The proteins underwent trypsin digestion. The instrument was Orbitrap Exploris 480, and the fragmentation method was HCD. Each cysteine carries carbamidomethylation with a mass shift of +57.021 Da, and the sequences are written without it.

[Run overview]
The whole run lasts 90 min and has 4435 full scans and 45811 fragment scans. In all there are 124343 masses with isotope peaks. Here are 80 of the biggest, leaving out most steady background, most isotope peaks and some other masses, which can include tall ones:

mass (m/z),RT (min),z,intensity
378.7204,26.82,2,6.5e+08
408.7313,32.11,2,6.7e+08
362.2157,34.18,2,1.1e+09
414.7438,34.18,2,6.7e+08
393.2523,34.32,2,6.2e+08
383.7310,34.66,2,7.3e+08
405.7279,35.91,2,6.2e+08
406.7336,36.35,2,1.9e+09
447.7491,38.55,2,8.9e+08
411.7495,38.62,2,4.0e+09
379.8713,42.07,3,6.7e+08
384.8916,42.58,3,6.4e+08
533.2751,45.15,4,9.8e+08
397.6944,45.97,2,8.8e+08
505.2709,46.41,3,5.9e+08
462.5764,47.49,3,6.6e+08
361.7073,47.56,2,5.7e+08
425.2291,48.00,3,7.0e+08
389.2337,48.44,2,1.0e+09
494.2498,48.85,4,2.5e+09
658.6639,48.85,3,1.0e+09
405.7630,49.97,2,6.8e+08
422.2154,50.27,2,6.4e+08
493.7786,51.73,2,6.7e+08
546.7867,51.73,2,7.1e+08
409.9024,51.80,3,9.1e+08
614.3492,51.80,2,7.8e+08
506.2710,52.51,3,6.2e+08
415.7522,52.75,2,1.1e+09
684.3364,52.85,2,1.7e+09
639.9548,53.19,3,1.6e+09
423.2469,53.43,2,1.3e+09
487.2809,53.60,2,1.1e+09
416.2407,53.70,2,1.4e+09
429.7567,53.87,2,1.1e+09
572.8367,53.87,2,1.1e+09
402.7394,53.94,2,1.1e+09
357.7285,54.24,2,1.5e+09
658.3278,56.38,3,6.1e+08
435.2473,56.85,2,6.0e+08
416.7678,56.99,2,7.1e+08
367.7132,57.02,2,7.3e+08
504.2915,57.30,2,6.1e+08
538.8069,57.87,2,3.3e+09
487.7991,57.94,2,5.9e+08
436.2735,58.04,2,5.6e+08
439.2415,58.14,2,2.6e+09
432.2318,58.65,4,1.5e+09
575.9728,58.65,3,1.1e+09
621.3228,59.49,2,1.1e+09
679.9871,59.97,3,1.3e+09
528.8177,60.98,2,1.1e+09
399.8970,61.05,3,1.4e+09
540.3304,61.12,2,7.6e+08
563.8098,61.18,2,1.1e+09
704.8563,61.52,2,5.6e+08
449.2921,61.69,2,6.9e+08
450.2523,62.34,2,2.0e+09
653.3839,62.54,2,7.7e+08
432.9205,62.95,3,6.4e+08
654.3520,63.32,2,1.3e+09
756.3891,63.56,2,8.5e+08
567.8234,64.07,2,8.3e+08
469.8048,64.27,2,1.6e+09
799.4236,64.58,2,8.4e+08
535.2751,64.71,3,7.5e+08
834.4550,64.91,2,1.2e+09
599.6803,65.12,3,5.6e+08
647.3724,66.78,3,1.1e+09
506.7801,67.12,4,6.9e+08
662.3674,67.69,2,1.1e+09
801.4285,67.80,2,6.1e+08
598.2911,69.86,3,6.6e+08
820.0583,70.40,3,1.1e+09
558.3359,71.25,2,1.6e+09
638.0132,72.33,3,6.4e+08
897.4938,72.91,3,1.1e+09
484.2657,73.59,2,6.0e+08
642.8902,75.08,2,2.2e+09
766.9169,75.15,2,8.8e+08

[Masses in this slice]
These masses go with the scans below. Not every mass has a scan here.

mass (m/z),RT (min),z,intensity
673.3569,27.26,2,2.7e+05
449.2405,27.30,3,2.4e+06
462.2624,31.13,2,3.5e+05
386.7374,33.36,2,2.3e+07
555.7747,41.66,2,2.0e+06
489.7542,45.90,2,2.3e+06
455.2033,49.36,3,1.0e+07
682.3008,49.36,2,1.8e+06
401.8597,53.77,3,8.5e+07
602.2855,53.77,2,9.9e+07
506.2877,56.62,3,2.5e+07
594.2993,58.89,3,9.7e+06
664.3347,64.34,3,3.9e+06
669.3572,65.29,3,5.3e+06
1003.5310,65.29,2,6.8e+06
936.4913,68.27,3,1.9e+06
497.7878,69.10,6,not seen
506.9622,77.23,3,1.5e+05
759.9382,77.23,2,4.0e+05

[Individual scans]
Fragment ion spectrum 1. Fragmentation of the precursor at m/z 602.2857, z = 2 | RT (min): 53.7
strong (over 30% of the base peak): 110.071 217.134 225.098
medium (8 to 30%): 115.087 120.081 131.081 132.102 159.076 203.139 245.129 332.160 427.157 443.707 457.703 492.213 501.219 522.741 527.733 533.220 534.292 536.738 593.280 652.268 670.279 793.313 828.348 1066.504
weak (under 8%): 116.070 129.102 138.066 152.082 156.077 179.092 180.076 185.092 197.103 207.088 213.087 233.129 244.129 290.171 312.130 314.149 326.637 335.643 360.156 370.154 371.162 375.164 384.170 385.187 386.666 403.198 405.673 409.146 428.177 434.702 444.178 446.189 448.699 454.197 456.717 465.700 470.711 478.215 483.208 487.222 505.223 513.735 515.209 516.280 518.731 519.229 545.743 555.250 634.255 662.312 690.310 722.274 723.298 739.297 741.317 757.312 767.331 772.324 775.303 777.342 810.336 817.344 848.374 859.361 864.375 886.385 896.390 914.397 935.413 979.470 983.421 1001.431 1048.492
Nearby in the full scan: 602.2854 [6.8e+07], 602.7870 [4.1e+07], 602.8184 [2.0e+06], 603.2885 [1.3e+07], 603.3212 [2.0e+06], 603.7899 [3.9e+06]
Fragment annotation: 110.071 -> imm H, 120.081 -> imm F, 131.081 -> SA-CO internal, 132.102 -> y1, 159.076 -> SA internal, 185.092 -> DP-CO internal, 197.103 -> a2, 203.139 -> y2, 207.088 -> b2-H2O, 213.087 -> DP internal, 217.134 -> PF-CO internal, 225.098 -> b2, 244.129 -> DK internal, 245.129 -> PF internal, 290.171 -> y3, 312.130 -> b3, 314.149 -> PFS-H2O internal, 326.637 -> b6-H2O++, 332.160 -> PFS internal, 335.643 -> b6++, 360.156 -> DPF internal, 375.164 -> b7-H2O++, 384.170 -> b7++, 403.198 -> PFSA internal, 409.146 -> b4-H2O, 427.157 -> b4, 446.189 -> SDKD internal, 448.699 -> b8-H2O++, 457.703 -> b8++, 492.213 -> b9-H2O++, 501.219 -> b9++, 516.280 -> y5-H2O, 527.733 -> b10-H2O++, 534.292 -> y5, 536.738 -> b10++, 555.250 -> b5, 593.280 -> parent-H2O++, 652.268 -> b6-H2O, 670.279 -> b6, 767.331 -> b7, 896.390 -> b8-H2O, 914.397 -> b8, 979.470 -> y9, 983.421 -> b9-H2O, 1001.431 -> b9, 1048.492 -> y10-H2O, 1066.504 -> y10
Rank 1: HSSDKDPFSAL (99%)

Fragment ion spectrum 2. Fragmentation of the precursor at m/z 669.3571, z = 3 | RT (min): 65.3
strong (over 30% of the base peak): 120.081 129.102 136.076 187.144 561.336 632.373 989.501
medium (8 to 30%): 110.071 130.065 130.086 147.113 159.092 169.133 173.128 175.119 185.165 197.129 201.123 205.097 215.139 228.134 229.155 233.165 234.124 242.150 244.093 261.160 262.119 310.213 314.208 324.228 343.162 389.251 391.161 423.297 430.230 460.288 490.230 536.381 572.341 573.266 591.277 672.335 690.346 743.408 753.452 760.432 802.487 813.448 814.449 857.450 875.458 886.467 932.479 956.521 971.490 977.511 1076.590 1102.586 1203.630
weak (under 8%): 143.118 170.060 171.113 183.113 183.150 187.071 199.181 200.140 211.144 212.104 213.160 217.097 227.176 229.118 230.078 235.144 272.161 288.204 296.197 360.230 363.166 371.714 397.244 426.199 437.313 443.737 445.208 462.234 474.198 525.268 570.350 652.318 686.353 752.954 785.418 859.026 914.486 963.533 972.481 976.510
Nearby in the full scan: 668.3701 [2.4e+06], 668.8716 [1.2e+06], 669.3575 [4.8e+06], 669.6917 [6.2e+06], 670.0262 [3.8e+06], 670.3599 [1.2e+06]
Fragment annotation: 120.081 -> imm F, 143.118 -> LG-CO internal, 171.113 -> LG internal, 173.128 -> VT-CO internal, 175.119 -> y1, 183.113 -> VT-H2O internal, 185.165 -> VI-CO internal, 187.071 -> GE internal, 187.144 -> IT-CO internal, 197.129 -> IT-H2O internal, 201.123 -> VT internal, 205.097 -> b2, 213.160 -> VI internal, 215.139 -> IT internal, 228.134 -> LGG internal, 229.118 -> EV internal, 230.078 -> GGD internal, 234.124 -> a3, 244.093 -> DQ internal, 262.119 -> b3, 272.161 -> TLG internal, 288.204 -> y2, 296.197 -> TVI-H2O internal, 314.208 -> TVI internal, 343.162 -> GGEV internal, 363.166 -> a4, 371.714 -> y7-H2O++, 389.251 -> y3, 391.161 -> b4, 460.288 -> y4, 462.234 -> a5, 490.230 -> b5, 561.336 -> y5, 573.266 -> b6-H2O, 591.277 -> b6, 632.373 -> y6, 672.335 -> b7-H2O, 690.346 -> b7, 743.408 -> y7-NH3, 760.432 -> y7, 785.418 -> b8-H2O, 857.450 -> y8-H2O, 875.458 -> y8, 886.467 -> b9-H2O, 932.479 -> y9, 971.490 -> y10-H2O, 972.481 -> y10-NH3, 989.501 -> y10, 1102.586 -> y11, 1203.630 -> y12
Rank 1: FGGEVTVITLGGDQATATIR (99%)

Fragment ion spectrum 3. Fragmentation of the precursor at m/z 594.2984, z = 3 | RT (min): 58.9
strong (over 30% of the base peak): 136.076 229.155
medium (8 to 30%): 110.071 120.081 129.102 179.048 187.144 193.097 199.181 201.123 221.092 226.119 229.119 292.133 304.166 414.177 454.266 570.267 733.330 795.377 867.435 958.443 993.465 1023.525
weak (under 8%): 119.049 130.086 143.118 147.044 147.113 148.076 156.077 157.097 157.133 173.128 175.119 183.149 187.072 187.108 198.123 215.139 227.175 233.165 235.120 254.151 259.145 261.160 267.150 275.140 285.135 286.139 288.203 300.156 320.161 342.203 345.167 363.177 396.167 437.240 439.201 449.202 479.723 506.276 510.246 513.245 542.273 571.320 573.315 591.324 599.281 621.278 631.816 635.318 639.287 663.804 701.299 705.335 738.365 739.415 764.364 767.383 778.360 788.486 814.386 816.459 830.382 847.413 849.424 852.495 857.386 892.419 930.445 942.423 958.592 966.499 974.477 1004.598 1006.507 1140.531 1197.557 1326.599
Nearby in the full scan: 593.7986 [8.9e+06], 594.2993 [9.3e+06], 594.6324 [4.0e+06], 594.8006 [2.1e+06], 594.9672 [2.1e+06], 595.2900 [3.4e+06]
Fragment annotation: 120.081 -> imm F, 129.102 -> y1-H2O, 130.086 -> y1-NH3, 147.113 -> y1, 199.181 -> a2, 227.175 -> b2, 342.203 -> b3, 506.276 -> y4, 599.281 -> y10++, 635.318 -> y5, 663.804 -> y11++, 764.364 -> y6, 892.419 -> y7, 993.465 -> y8, 1140.531 -> y9, 1197.557 -> y10, 1326.599 -> y11
Rank 1: LIDLEGFTQEECAKK (90%)

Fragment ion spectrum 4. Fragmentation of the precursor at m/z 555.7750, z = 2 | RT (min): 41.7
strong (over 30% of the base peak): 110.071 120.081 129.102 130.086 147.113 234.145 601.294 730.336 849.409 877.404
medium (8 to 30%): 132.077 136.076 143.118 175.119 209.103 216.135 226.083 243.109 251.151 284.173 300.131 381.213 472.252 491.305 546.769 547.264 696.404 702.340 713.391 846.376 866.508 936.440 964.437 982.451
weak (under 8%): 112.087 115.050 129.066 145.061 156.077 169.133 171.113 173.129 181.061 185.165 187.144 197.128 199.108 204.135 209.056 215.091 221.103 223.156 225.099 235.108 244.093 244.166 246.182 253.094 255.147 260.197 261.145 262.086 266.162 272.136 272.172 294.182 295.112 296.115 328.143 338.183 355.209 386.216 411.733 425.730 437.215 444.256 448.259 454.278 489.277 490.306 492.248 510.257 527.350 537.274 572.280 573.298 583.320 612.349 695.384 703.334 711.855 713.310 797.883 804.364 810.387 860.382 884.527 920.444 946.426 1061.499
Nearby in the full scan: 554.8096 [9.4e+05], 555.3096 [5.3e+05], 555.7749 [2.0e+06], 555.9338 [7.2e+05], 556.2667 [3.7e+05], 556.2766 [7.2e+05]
Fragment annotation: 112.087 -> imm R-NH3, 120.081 -> imm F, 129.102 -> y1-H2O, 130.086 -> y1-NH3, 147.113 -> y1, 216.135 -> y2-H2O, 234.145 -> y2, 235.108 -> FS internal, 272.136 -> b2, 381.213 -> y3, 444.256 -> a4, 472.252 -> b4, 492.248 -> y4-H2O, 510.257 -> y4, 546.769 -> parent-H2O++, 547.264 -> parent-NH3++, 573.298 -> a5, 601.294 -> b5, 702.340 -> a6, 713.310 -> b6-NH3, 730.336 -> b6, 849.409 -> a7, 860.382 -> b7-NH3, 877.404 -> b7, 936.440 -> a8, 946.426 -> b8-H2O, 964.437 -> b8
Rank 1: RDSIEEFSK (99%)

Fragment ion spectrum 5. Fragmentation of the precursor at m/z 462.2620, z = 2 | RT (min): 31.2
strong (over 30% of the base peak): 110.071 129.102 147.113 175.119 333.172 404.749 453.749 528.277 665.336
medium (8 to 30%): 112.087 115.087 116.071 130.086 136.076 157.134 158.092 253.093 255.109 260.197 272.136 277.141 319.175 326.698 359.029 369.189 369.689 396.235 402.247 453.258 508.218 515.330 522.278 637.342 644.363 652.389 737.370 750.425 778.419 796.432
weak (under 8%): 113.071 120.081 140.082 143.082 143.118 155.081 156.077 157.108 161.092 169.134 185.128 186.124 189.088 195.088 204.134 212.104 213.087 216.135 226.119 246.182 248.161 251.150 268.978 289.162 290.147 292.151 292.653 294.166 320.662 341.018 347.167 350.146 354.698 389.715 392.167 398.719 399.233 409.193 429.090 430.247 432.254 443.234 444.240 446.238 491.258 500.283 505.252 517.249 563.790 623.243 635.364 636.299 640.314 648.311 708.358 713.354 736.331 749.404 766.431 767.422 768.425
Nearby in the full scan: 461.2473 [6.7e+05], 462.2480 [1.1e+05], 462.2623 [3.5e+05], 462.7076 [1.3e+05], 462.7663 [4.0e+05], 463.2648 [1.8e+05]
Fragment annotation: 110.071 -> imm H, 112.087 -> imm R-NH3, 157.108 -> y1-H2O, 158.092 -> y1-NH3, 175.119 -> y1, 255.109 -> b2-NH3, 272.136 -> b2, 289.162 -> y2, 326.698 -> y5++, 392.167 -> b3-NH3, 396.235 -> y6-NH3++, 402.247 -> y3, 404.749 -> y6++, 409.193 -> b3, 453.258 -> parent-H2O++, 453.749 -> parent-NH3++, 505.252 -> b4-NH3, 515.330 -> y4, 522.278 -> b4, 635.364 -> b5, 652.389 -> y5, 749.404 -> b6
Rank 1: DRHLINR (99%)

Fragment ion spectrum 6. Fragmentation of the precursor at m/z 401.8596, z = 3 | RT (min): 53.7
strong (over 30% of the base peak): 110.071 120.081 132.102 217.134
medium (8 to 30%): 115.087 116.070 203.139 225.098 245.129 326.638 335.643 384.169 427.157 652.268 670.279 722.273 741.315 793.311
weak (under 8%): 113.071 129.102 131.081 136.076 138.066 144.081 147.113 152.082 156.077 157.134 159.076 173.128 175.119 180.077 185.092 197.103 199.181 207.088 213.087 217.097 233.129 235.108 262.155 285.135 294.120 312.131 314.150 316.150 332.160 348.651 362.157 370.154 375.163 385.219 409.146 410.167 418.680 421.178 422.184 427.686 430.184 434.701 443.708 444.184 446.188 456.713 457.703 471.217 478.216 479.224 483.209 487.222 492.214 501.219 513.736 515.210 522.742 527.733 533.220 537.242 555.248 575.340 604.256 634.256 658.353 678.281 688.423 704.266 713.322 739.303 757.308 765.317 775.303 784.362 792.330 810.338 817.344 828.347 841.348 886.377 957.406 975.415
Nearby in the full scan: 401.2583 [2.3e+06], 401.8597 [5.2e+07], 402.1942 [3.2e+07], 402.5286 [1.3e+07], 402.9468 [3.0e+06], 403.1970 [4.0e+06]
The same neutral mass as scan 1, at another charge and at about the same time. Recurring here: that scan's b5, b6, b6++, b7++, b8++, b9++, y1 and y2.
Fragment annotation: 110.071 -> imm H, 120.081 -> imm F, 131.081 -> SA-CO internal, 132.102 -> y1, 159.076 -> SA internal, 185.092 -> DP-CO internal, 197.103 -> a2, 203.139 -> y2, 207.088 -> b2-H2O, 213.087 -> DP internal, 217.097 -> FS-H2O internal, 217.134 -> PF-CO internal, 225.098 -> b2, 235.108 -> FS internal, 245.129 -> PF internal, 294.120 -> b3-H2O, 312.131 -> b3, 314.150 -> PFS-H2O internal, 326.638 -> b6-H2O++, 332.160 -> PFS internal, 335.643 -> b6++, 375.163 -> b7-H2O++, 384.169 -> b7++, 409.146 -> b4-H2O, 427.157 -> b4, 446.188 -> SDKD internal, 457.703 -> b8++, 492.214 -> b9-H2O++, 501.219 -> b9++, 527.733 -> b10-H2O++, 537.242 -> b5-H2O, 555.248 -> b5, 652.268 -> b6-H2O, 670.279 -> b6
Rank 1: HSSDKDPFSAL (99%)

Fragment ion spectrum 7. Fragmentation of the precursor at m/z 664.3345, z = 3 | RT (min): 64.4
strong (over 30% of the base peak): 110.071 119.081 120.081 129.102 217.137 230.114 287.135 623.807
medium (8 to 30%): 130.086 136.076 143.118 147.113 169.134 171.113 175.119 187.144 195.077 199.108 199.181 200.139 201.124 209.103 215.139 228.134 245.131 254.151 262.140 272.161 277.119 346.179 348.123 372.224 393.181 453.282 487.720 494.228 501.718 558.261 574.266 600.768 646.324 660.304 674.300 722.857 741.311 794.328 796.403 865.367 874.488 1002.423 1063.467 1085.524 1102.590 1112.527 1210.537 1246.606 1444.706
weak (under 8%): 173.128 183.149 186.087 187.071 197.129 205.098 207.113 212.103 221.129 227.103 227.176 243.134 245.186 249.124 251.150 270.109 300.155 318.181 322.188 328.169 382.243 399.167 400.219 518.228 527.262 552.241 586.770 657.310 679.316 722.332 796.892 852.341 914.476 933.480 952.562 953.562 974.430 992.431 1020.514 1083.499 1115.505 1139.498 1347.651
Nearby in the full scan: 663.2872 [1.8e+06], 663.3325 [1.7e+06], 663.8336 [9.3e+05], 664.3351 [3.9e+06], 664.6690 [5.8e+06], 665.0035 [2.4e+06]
Fragment annotation: 110.071 -> imm H, 120.081 -> imm F, 212.103 -> b2-H2O, 227.176 -> y2-H2O, 230.114 -> b2, 245.186 -> y2, 270.109 -> b3-NH3, 287.135 -> b3, 300.155 -> LDA internal, 318.181 -> GIF internal, 322.188 -> AHL internal, 346.179 -> FPT internal, 372.224 -> a4, 382.243 -> y3, 400.219 -> b4, 453.282 -> y4, 623.807 -> y11++, 722.857 -> y13++, 933.480 -> y8, 1020.514 -> y9, 1246.606 -> y11, 1347.651 -> y12, 1444.706 -> y13
Rank 1: TQGIFPTPESHDLDAHLI (99%)

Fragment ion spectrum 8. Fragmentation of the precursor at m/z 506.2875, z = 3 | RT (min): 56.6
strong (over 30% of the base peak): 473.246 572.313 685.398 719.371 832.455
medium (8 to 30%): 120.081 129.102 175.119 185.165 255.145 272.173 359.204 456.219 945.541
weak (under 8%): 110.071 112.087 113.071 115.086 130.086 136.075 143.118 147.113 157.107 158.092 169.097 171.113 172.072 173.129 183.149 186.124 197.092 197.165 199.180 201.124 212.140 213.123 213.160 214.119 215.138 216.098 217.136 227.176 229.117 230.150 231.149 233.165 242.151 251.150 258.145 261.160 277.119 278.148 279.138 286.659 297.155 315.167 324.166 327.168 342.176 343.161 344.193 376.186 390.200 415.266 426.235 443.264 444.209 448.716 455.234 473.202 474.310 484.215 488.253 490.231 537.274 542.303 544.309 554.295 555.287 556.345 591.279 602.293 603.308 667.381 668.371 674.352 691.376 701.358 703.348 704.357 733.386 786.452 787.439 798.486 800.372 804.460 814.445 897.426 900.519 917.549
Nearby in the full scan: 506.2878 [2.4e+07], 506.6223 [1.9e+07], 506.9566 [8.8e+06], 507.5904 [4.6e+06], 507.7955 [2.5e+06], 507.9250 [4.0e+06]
Fragment annotation: 112.087 -> imm R-NH3, 120.081 -> imm F, 157.107 -> y1-H2O, 158.092 -> y1-NH3, 175.119 -> y1, 185.165 -> IV-CO internal, 186.124 -> NV-CO internal, 199.180 -> II-CO internal, 201.124 -> VE-CO internal, 212.140 -> b2-H2O, 213.123 -> b2-NH3, 213.160 -> IV internal, 214.119 -> NV internal, 216.098 -> TN internal, 227.176 -> II internal, 229.117 -> VE internal, 230.150 -> b2, 233.165 -> FI-CO internal, 255.145 -> y2-NH3, 261.160 -> FI internal, 272.173 -> y2, 277.119 -> EF internal, 286.659 -> b5++, 297.155 -> TNV-H2O internal, 315.167 -> TNV internal, 327.168 -> b3-NH3, 342.176 -> y3-NH3, 343.161 -> NVE internal, 344.193 -> b3, 359.204 -> y3, 376.186 -> VEF internal, 390.200 -> EFI internal, 415.266 -> a4, 426.235 -> b4-NH3, 443.264 -> b4, 444.209 -> TNVE internal, 455.234 -> y4-H2O, 456.219 -> y4-NH3, 473.246 -> y4, 490.231 -> NVEF internal, 554.295 -> b5-H2O, 667.381 -> y6-H2O, 668.371 -> y6-NH3, 685.398 -> y6, 691.376 -> a6, 701.358 -> b6-H2O, 719.371 -> b6, 798.486 -> y7, 804.460 -> a7, 814.445 -> b7-H2O, 832.455 -> b7, 917.549 -> a8, 945.541 -> b8
Rank 1: KTNVEFIIVNSPR (99%)

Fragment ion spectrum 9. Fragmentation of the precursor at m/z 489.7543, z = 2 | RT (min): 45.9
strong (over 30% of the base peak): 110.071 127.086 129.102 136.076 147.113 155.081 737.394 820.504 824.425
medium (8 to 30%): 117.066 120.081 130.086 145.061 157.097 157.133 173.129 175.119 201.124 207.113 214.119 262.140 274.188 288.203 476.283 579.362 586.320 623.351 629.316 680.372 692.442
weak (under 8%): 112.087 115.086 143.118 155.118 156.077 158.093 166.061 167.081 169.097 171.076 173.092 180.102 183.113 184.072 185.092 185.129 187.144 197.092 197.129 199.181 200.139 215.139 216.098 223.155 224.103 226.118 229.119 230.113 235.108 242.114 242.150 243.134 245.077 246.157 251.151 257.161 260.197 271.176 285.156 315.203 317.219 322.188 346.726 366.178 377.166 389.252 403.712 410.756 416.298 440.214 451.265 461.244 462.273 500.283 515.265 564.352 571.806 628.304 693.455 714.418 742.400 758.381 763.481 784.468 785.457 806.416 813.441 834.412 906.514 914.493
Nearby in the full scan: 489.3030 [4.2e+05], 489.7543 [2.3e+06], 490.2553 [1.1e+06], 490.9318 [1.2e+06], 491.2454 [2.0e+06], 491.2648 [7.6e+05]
Fragment annotation: 112.087 -> imm R-NH3, 120.081 -> imm F, 127.086 -> a2, 155.081 -> b2, 158.093 -> y1-NH3, 175.119 -> y1, 214.119 -> a3, 224.103 -> b3-H2O, 242.114 -> b3, 271.176 -> y2-NH3, 288.203 -> y2, 389.252 -> y3, 403.712 -> y8-H2O++, 461.244 -> y9++, 476.283 -> y4, 623.351 -> y5, 680.372 -> y6, 737.394 -> y7, 806.416 -> y8-H2O, 824.425 -> y8
Rank 1: GPSGGFSTIR (99%)

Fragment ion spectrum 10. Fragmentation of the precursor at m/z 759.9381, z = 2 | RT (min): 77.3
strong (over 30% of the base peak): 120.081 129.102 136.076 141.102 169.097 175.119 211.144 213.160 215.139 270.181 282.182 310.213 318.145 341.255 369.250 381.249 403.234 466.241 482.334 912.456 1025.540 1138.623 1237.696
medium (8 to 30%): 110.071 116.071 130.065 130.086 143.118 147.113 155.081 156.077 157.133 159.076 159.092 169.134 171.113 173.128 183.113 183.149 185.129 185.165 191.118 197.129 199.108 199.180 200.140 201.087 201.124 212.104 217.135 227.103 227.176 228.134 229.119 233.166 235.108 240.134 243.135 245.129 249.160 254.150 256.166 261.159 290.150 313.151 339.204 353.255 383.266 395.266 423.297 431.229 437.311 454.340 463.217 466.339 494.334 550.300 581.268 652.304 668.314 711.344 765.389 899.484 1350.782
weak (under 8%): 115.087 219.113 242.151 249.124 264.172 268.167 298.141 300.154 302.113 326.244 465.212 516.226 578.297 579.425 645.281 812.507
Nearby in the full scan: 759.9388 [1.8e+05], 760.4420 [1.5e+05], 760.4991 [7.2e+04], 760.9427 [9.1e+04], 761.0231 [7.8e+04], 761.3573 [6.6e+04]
Fragment annotation: 120.081 -> imm F, 136.076 -> imm Y, 141.102 -> a2, 169.097 -> b2, 175.119 -> y1, 264.172 -> b3-H2O, 282.182 -> b3, 300.154 -> LAD internal, 310.213 -> PLV internal, 326.244 -> LVL internal, 353.255 -> a4, 381.249 -> b4, 423.297 -> PLVL internal, 463.217 -> LADY internal, 466.241 -> y3, 466.339 -> a5, 494.334 -> b5, 581.268 -> y4, 652.304 -> y5, 765.389 -> y6, 912.456 -> y7, 1025.540 -> y8, 1138.623 -> y9, 1237.696 -> y10, 1350.782 -> y11
Rank 1: APLVLIFLADYQR (99%)

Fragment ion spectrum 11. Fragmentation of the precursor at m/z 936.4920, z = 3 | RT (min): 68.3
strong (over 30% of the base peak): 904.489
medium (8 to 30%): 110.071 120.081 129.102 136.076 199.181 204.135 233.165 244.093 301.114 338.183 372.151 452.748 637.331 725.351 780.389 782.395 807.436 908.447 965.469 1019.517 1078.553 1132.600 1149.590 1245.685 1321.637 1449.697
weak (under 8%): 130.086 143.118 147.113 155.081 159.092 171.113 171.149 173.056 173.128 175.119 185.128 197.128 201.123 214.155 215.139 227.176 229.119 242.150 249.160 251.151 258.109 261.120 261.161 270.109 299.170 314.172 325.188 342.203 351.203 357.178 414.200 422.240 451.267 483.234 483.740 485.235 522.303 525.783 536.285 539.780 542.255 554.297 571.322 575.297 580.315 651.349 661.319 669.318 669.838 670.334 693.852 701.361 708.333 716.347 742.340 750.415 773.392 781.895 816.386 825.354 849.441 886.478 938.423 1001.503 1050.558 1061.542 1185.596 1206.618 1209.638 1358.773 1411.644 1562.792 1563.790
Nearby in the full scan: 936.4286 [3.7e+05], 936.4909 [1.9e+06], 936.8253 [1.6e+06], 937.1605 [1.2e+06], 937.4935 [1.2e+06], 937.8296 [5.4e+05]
Fragment annotation: 110.071 -> imm H, 120.081 -> imm F, 129.102 -> y1-H2O, 130.086 -> y1-NH3, 143.118 -> GL-CO internal, 147.113 -> y1, 155.081 -> PG internal, 171.113 -> GL internal, 173.056 -> GD internal, 173.128 -> a2, 185.128 -> LA internal, 199.181 -> II-CO internal, 201.123 -> b2, 204.135 -> y2, 214.155 -> QI-CO internal, 227.176 -> II internal, 229.119 -> ID internal, 242.150 -> QI internal, 244.093 -> DQ internal, 251.151 -> IH internal, 258.109 -> EQ internal, 270.109 -> DPG internal, 299.170 -> QGL internal, 301.114 -> GDQ internal, 314.172 -> LAE internal, 325.188 -> PGIG internal, 338.183 -> b3, 342.203 -> IID internal, 351.203 -> y3, 357.178 -> DQI internal, 372.151 -> AGDQ internal, 414.200 -> GDQI internal, 422.240 -> y4, 451.267 -> b4, 452.748 -> y10++, 483.234 -> b9++, 522.303 -> b5, 539.780 -> b10++, 575.297 -> b11++, 580.315 -> y6, 637.331 -> y7, 651.349 -> b6, 661.319 -> b13++, 716.347 -> b14-H2O++, 725.351 -> b14++, 750.415 -> y8, 780.389 -> b7, 781.895 -> b15++, 782.395 -> b15++ isotope, 807.436 -> y9, 886.478 -> y10-H2O, 904.489 -> y10, 908.447 -> b8, 965.469 -> b9, 1001.503 -> y11-H2O, 1019.517 -> y11, 1050.558 -> a10, 1078.553 -> b10, 1132.600 -> y12, 1149.590 -> b11, 1206.618 -> b12, 1245.685 -> y13, 1321.637 -> b13, 1358.773 -> y14, 1449.697 -> b14, 1562.792 -> b15, 1563.790 -> b15 isotope
Rank 1: SIHLAEEQGLAGDQIIIDPGIGGTAFGK (99%)

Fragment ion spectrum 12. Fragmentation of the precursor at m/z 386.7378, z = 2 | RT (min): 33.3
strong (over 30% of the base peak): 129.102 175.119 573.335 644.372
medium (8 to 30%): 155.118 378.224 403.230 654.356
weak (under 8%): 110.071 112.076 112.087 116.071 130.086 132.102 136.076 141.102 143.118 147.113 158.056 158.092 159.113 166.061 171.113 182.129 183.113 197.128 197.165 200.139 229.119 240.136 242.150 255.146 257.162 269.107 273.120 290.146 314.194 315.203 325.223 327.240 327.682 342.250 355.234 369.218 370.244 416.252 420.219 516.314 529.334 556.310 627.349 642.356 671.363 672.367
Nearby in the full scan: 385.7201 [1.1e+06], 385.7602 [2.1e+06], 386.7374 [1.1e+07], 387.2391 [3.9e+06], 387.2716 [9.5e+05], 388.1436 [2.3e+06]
Fragment annotation: 112.087 -> imm R-NH3, 143.118 -> GI-CO internal, 158.092 -> y1-NH3, 171.113 -> GI internal, 175.119 -> y1, 182.129 -> b2-H2O, 183.113 -> b2-NH3, 200.139 -> b2, 229.119 -> ID internal, 240.136 -> b3-NH3, 242.150 -> AGI internal, 257.162 -> b3, 273.120 -> y2-NH3, 290.146 -> y2, 342.250 -> a4, 355.234 -> AGII internal, 370.244 -> b4, 378.224 -> parent-NH3++, 403.230 -> y3, 516.314 -> y4, 556.310 -> y5-NH3, 573.335 -> y5, 627.349 -> y6-NH3, 644.372 -> y6
Rank 1: KAGIIDR (50%); else KAGILDR (50%)
Leucine and isoleucine cannot be told apart here.

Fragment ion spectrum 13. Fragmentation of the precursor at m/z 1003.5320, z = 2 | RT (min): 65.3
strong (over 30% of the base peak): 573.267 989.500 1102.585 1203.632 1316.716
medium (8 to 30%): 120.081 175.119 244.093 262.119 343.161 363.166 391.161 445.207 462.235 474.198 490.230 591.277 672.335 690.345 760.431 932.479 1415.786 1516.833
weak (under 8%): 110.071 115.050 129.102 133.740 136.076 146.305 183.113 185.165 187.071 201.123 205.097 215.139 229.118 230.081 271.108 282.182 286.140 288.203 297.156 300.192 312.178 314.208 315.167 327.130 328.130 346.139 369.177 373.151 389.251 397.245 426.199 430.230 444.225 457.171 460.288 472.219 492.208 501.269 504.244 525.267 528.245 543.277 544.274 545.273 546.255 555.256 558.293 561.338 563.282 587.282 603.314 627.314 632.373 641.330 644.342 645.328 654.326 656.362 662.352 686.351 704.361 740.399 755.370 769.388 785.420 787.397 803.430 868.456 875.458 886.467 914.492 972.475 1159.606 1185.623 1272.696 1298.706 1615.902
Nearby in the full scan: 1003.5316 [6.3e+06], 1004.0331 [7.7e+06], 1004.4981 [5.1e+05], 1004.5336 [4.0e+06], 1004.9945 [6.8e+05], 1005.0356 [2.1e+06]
The same neutral mass as scan 2, in a different charge state and at about the same time. Recurring here: that scan's y5, y6, y7, y8, y9, y10, y11 and y12.
Fragment annotation: 115.050 -> GG internal, 120.081 -> imm F, 175.119 -> y1, 183.113 -> VT-H2O internal, 187.071 -> GE internal, 201.123 -> VT internal, 205.097 -> b2, 215.139 -> IT internal, 229.118 -> EV internal, 244.093 -> DQ internal, 262.119 -> b3, 282.182 -> VTV-H2O internal, 286.140 -> GEV internal, 288.203 -> y2, 300.192 -> VTV internal, 314.208 -> TVI internal, 343.161 -> GGEV internal, 363.166 -> a4, 373.151 -> b4-H2O, 389.251 -> y3, 391.161 -> b4, 460.288 -> y4, 462.235 -> a5, 472.219 -> b5-H2O, 490.230 -> b5, 543.277 -> y11-NH3++, 561.338 -> y5, 563.282 -> a6, 573.267 -> b6-H2O, 591.277 -> b6, 632.373 -> y6, 662.352 -> a7, 672.335 -> b7-H2O, 690.345 -> b7, 760.431 -> y7, 785.420 -> b8-H2O, 803.430 -> b8, 875.458 -> y8, 886.467 -> b9-H2O, 932.479 -> y9, 972.475 -> y10-NH3, 989.500 -> y10, 1102.585 -> y11, 1185.623 -> y12-H2O, 1203.632 -> y12, 1298.706 -> y13-H2O, 1316.716 -> y13, 1415.786 -> y14, 1516.833 -> y15, 1615.902 -> y16
Rank 1: FGGEVTVITLGGDQATATIR (99%)

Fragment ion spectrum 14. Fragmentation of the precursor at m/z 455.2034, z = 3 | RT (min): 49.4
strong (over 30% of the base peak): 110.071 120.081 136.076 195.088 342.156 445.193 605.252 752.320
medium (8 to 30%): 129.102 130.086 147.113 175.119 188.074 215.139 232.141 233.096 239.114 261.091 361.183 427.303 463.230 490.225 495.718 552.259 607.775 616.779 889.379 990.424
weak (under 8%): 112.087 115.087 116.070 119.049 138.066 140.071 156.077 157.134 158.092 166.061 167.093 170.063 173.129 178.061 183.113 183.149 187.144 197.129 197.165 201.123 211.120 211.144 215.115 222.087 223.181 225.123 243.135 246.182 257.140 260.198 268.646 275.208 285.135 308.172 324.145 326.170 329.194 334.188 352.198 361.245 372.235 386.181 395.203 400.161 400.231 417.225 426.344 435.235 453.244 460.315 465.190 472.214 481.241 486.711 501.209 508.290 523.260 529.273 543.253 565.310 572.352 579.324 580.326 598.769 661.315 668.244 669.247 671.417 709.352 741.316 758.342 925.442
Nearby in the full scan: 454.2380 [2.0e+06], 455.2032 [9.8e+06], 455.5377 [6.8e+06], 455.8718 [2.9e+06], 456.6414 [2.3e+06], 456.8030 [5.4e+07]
Fragment annotation: 110.071 -> imm H, 112.087 -> imm R-NH3, 120.081 -> imm F, 158.092 -> y1-NH3, 175.119 -> y1, 187.144 -> LT-CO internal, 197.129 -> LT-H2O internal, 211.120 -> TH-CO internal, 215.115 -> y2-NH3, 215.139 -> LT internal, 225.123 -> EL-H2O internal, 232.141 -> y2, 233.096 -> a2, 239.114 -> TH internal, 243.135 -> EL internal, 257.140 -> HF-CO internal, 261.091 -> b2, 285.135 -> HF internal, 334.188 -> LTH-H2O internal, 352.198 -> LTH internal, 361.183 -> y3, 386.181 -> THF internal, 400.161 -> HFD internal, 445.193 -> y7++, 472.214 -> y4-H2O, 481.241 -> ELTH internal, 486.711 -> y8-H2O++, 490.225 -> y4, 495.718 -> y8++, 501.209 -> THFD internal, 543.253 -> y9-H2O++, 552.259 -> y9++, 605.252 -> y5, 607.775 -> y10-H2O++, 616.779 -> y10++, 752.320 -> y6, 889.379 -> y7, 990.424 -> y8
Rank 1: MELTHFDEEGR (99%)

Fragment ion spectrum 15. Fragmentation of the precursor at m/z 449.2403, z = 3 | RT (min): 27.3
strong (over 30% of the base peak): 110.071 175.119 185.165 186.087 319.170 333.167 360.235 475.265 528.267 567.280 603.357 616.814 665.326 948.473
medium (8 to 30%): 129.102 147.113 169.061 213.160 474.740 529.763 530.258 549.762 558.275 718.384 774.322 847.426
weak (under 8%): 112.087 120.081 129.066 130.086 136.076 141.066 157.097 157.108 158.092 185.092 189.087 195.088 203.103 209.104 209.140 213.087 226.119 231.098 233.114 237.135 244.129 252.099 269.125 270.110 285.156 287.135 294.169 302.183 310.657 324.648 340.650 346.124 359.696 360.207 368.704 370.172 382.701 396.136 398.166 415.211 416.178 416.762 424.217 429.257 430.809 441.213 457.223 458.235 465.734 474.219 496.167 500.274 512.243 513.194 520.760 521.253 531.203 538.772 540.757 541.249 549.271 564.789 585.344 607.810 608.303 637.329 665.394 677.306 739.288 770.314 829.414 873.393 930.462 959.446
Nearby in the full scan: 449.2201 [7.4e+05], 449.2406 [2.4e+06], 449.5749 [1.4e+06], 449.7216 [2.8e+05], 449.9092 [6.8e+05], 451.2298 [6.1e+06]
Fragment annotation: 112.087 -> imm R-NH3, 129.102 -> VG-CO internal, 157.097 -> VG internal, 157.108 -> y1-H2O, 158.092 -> y1-NH3, 175.119 -> y1, 185.165 -> a2, 186.087 -> GQ internal, 203.103 -> TE-CO internal, 213.087 -> TE-H2O internal, 213.160 -> b2, 231.098 -> TE internal, 244.129 -> DK internal, 269.125 -> GQT-H2O internal, 285.156 -> VGQ internal, 287.135 -> GQT internal, 302.183 -> y5++, 346.124 -> TED internal, 359.696 -> y6++, 360.235 -> y3, 415.211 -> y7-H2O++, 416.178 -> GQTE internal, 424.217 -> y7++, 458.235 -> y4-NH3, 465.734 -> y8-H2O++, 474.219 -> TEDK internal, 474.740 -> y8++, 475.265 -> y4, 529.763 -> y9-H2O++, 530.258 -> y9-NH3++, 538.772 -> y9++, 558.275 -> y10-H2O++, 567.280 -> y10++, 603.357 -> y5, 607.810 -> y11-H2O++, 608.303 -> y11-NH3++, 616.814 -> y11++, 718.384 -> y6, 829.414 -> y7-H2O, 847.426 -> y7, 930.462 -> y8-H2O, 948.473 -> y8
Rank 1: IVGQTEDKN(+0.98)GKR (99%)

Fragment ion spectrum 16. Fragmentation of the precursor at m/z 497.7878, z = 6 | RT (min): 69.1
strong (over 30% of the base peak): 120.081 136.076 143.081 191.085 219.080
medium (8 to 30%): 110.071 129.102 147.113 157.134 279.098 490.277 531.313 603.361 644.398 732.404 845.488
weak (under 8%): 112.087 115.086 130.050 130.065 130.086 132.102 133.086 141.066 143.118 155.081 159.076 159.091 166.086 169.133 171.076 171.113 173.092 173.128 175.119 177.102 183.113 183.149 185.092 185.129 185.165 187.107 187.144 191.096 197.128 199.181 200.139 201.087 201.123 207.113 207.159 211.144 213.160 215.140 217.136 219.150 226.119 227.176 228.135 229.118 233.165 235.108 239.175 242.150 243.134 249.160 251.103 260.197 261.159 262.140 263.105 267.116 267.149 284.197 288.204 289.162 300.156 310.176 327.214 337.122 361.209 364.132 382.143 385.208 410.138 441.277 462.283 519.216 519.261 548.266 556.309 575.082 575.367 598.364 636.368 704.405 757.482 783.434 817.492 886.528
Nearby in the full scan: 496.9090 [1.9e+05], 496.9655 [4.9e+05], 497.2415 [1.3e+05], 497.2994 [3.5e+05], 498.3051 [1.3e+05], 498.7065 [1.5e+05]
Fragment annotation: none made
Rank 1: no peptide assigned

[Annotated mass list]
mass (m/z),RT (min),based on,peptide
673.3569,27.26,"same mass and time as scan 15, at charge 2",IVGQTEDKN(+0.98)GKR
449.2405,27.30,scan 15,IVGQTEDKN(+0.98)GKR
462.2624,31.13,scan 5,DRHLINR
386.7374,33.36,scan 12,KAGIIDR (I or L uncertain)
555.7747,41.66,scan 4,RDSIEEFSK
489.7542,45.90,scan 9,GPSGGFSTIR
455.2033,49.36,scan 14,MELTHFDEEGR
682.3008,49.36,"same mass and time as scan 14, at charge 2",MELTHFDEEGR
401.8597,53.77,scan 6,HSSDKDPFSAL
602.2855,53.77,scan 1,HSSDKDPFSAL
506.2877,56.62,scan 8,KTNVEFIIVNSPR
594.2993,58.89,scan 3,LIDLEGFTQEECAKK
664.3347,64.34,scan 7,TQGIFPTPESHDLDAHLI
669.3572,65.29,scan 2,FGGEVTVITLGGDQATATIR
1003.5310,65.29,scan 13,FGGEVTVITLGGDQATATIR
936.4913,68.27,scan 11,SIHLAEEQGLAGDQIIIDPGIGGTAFGK
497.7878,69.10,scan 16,unassigned
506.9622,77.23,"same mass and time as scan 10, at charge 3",APLVLIFLADYQR
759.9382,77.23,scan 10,APLVLIFLADYQR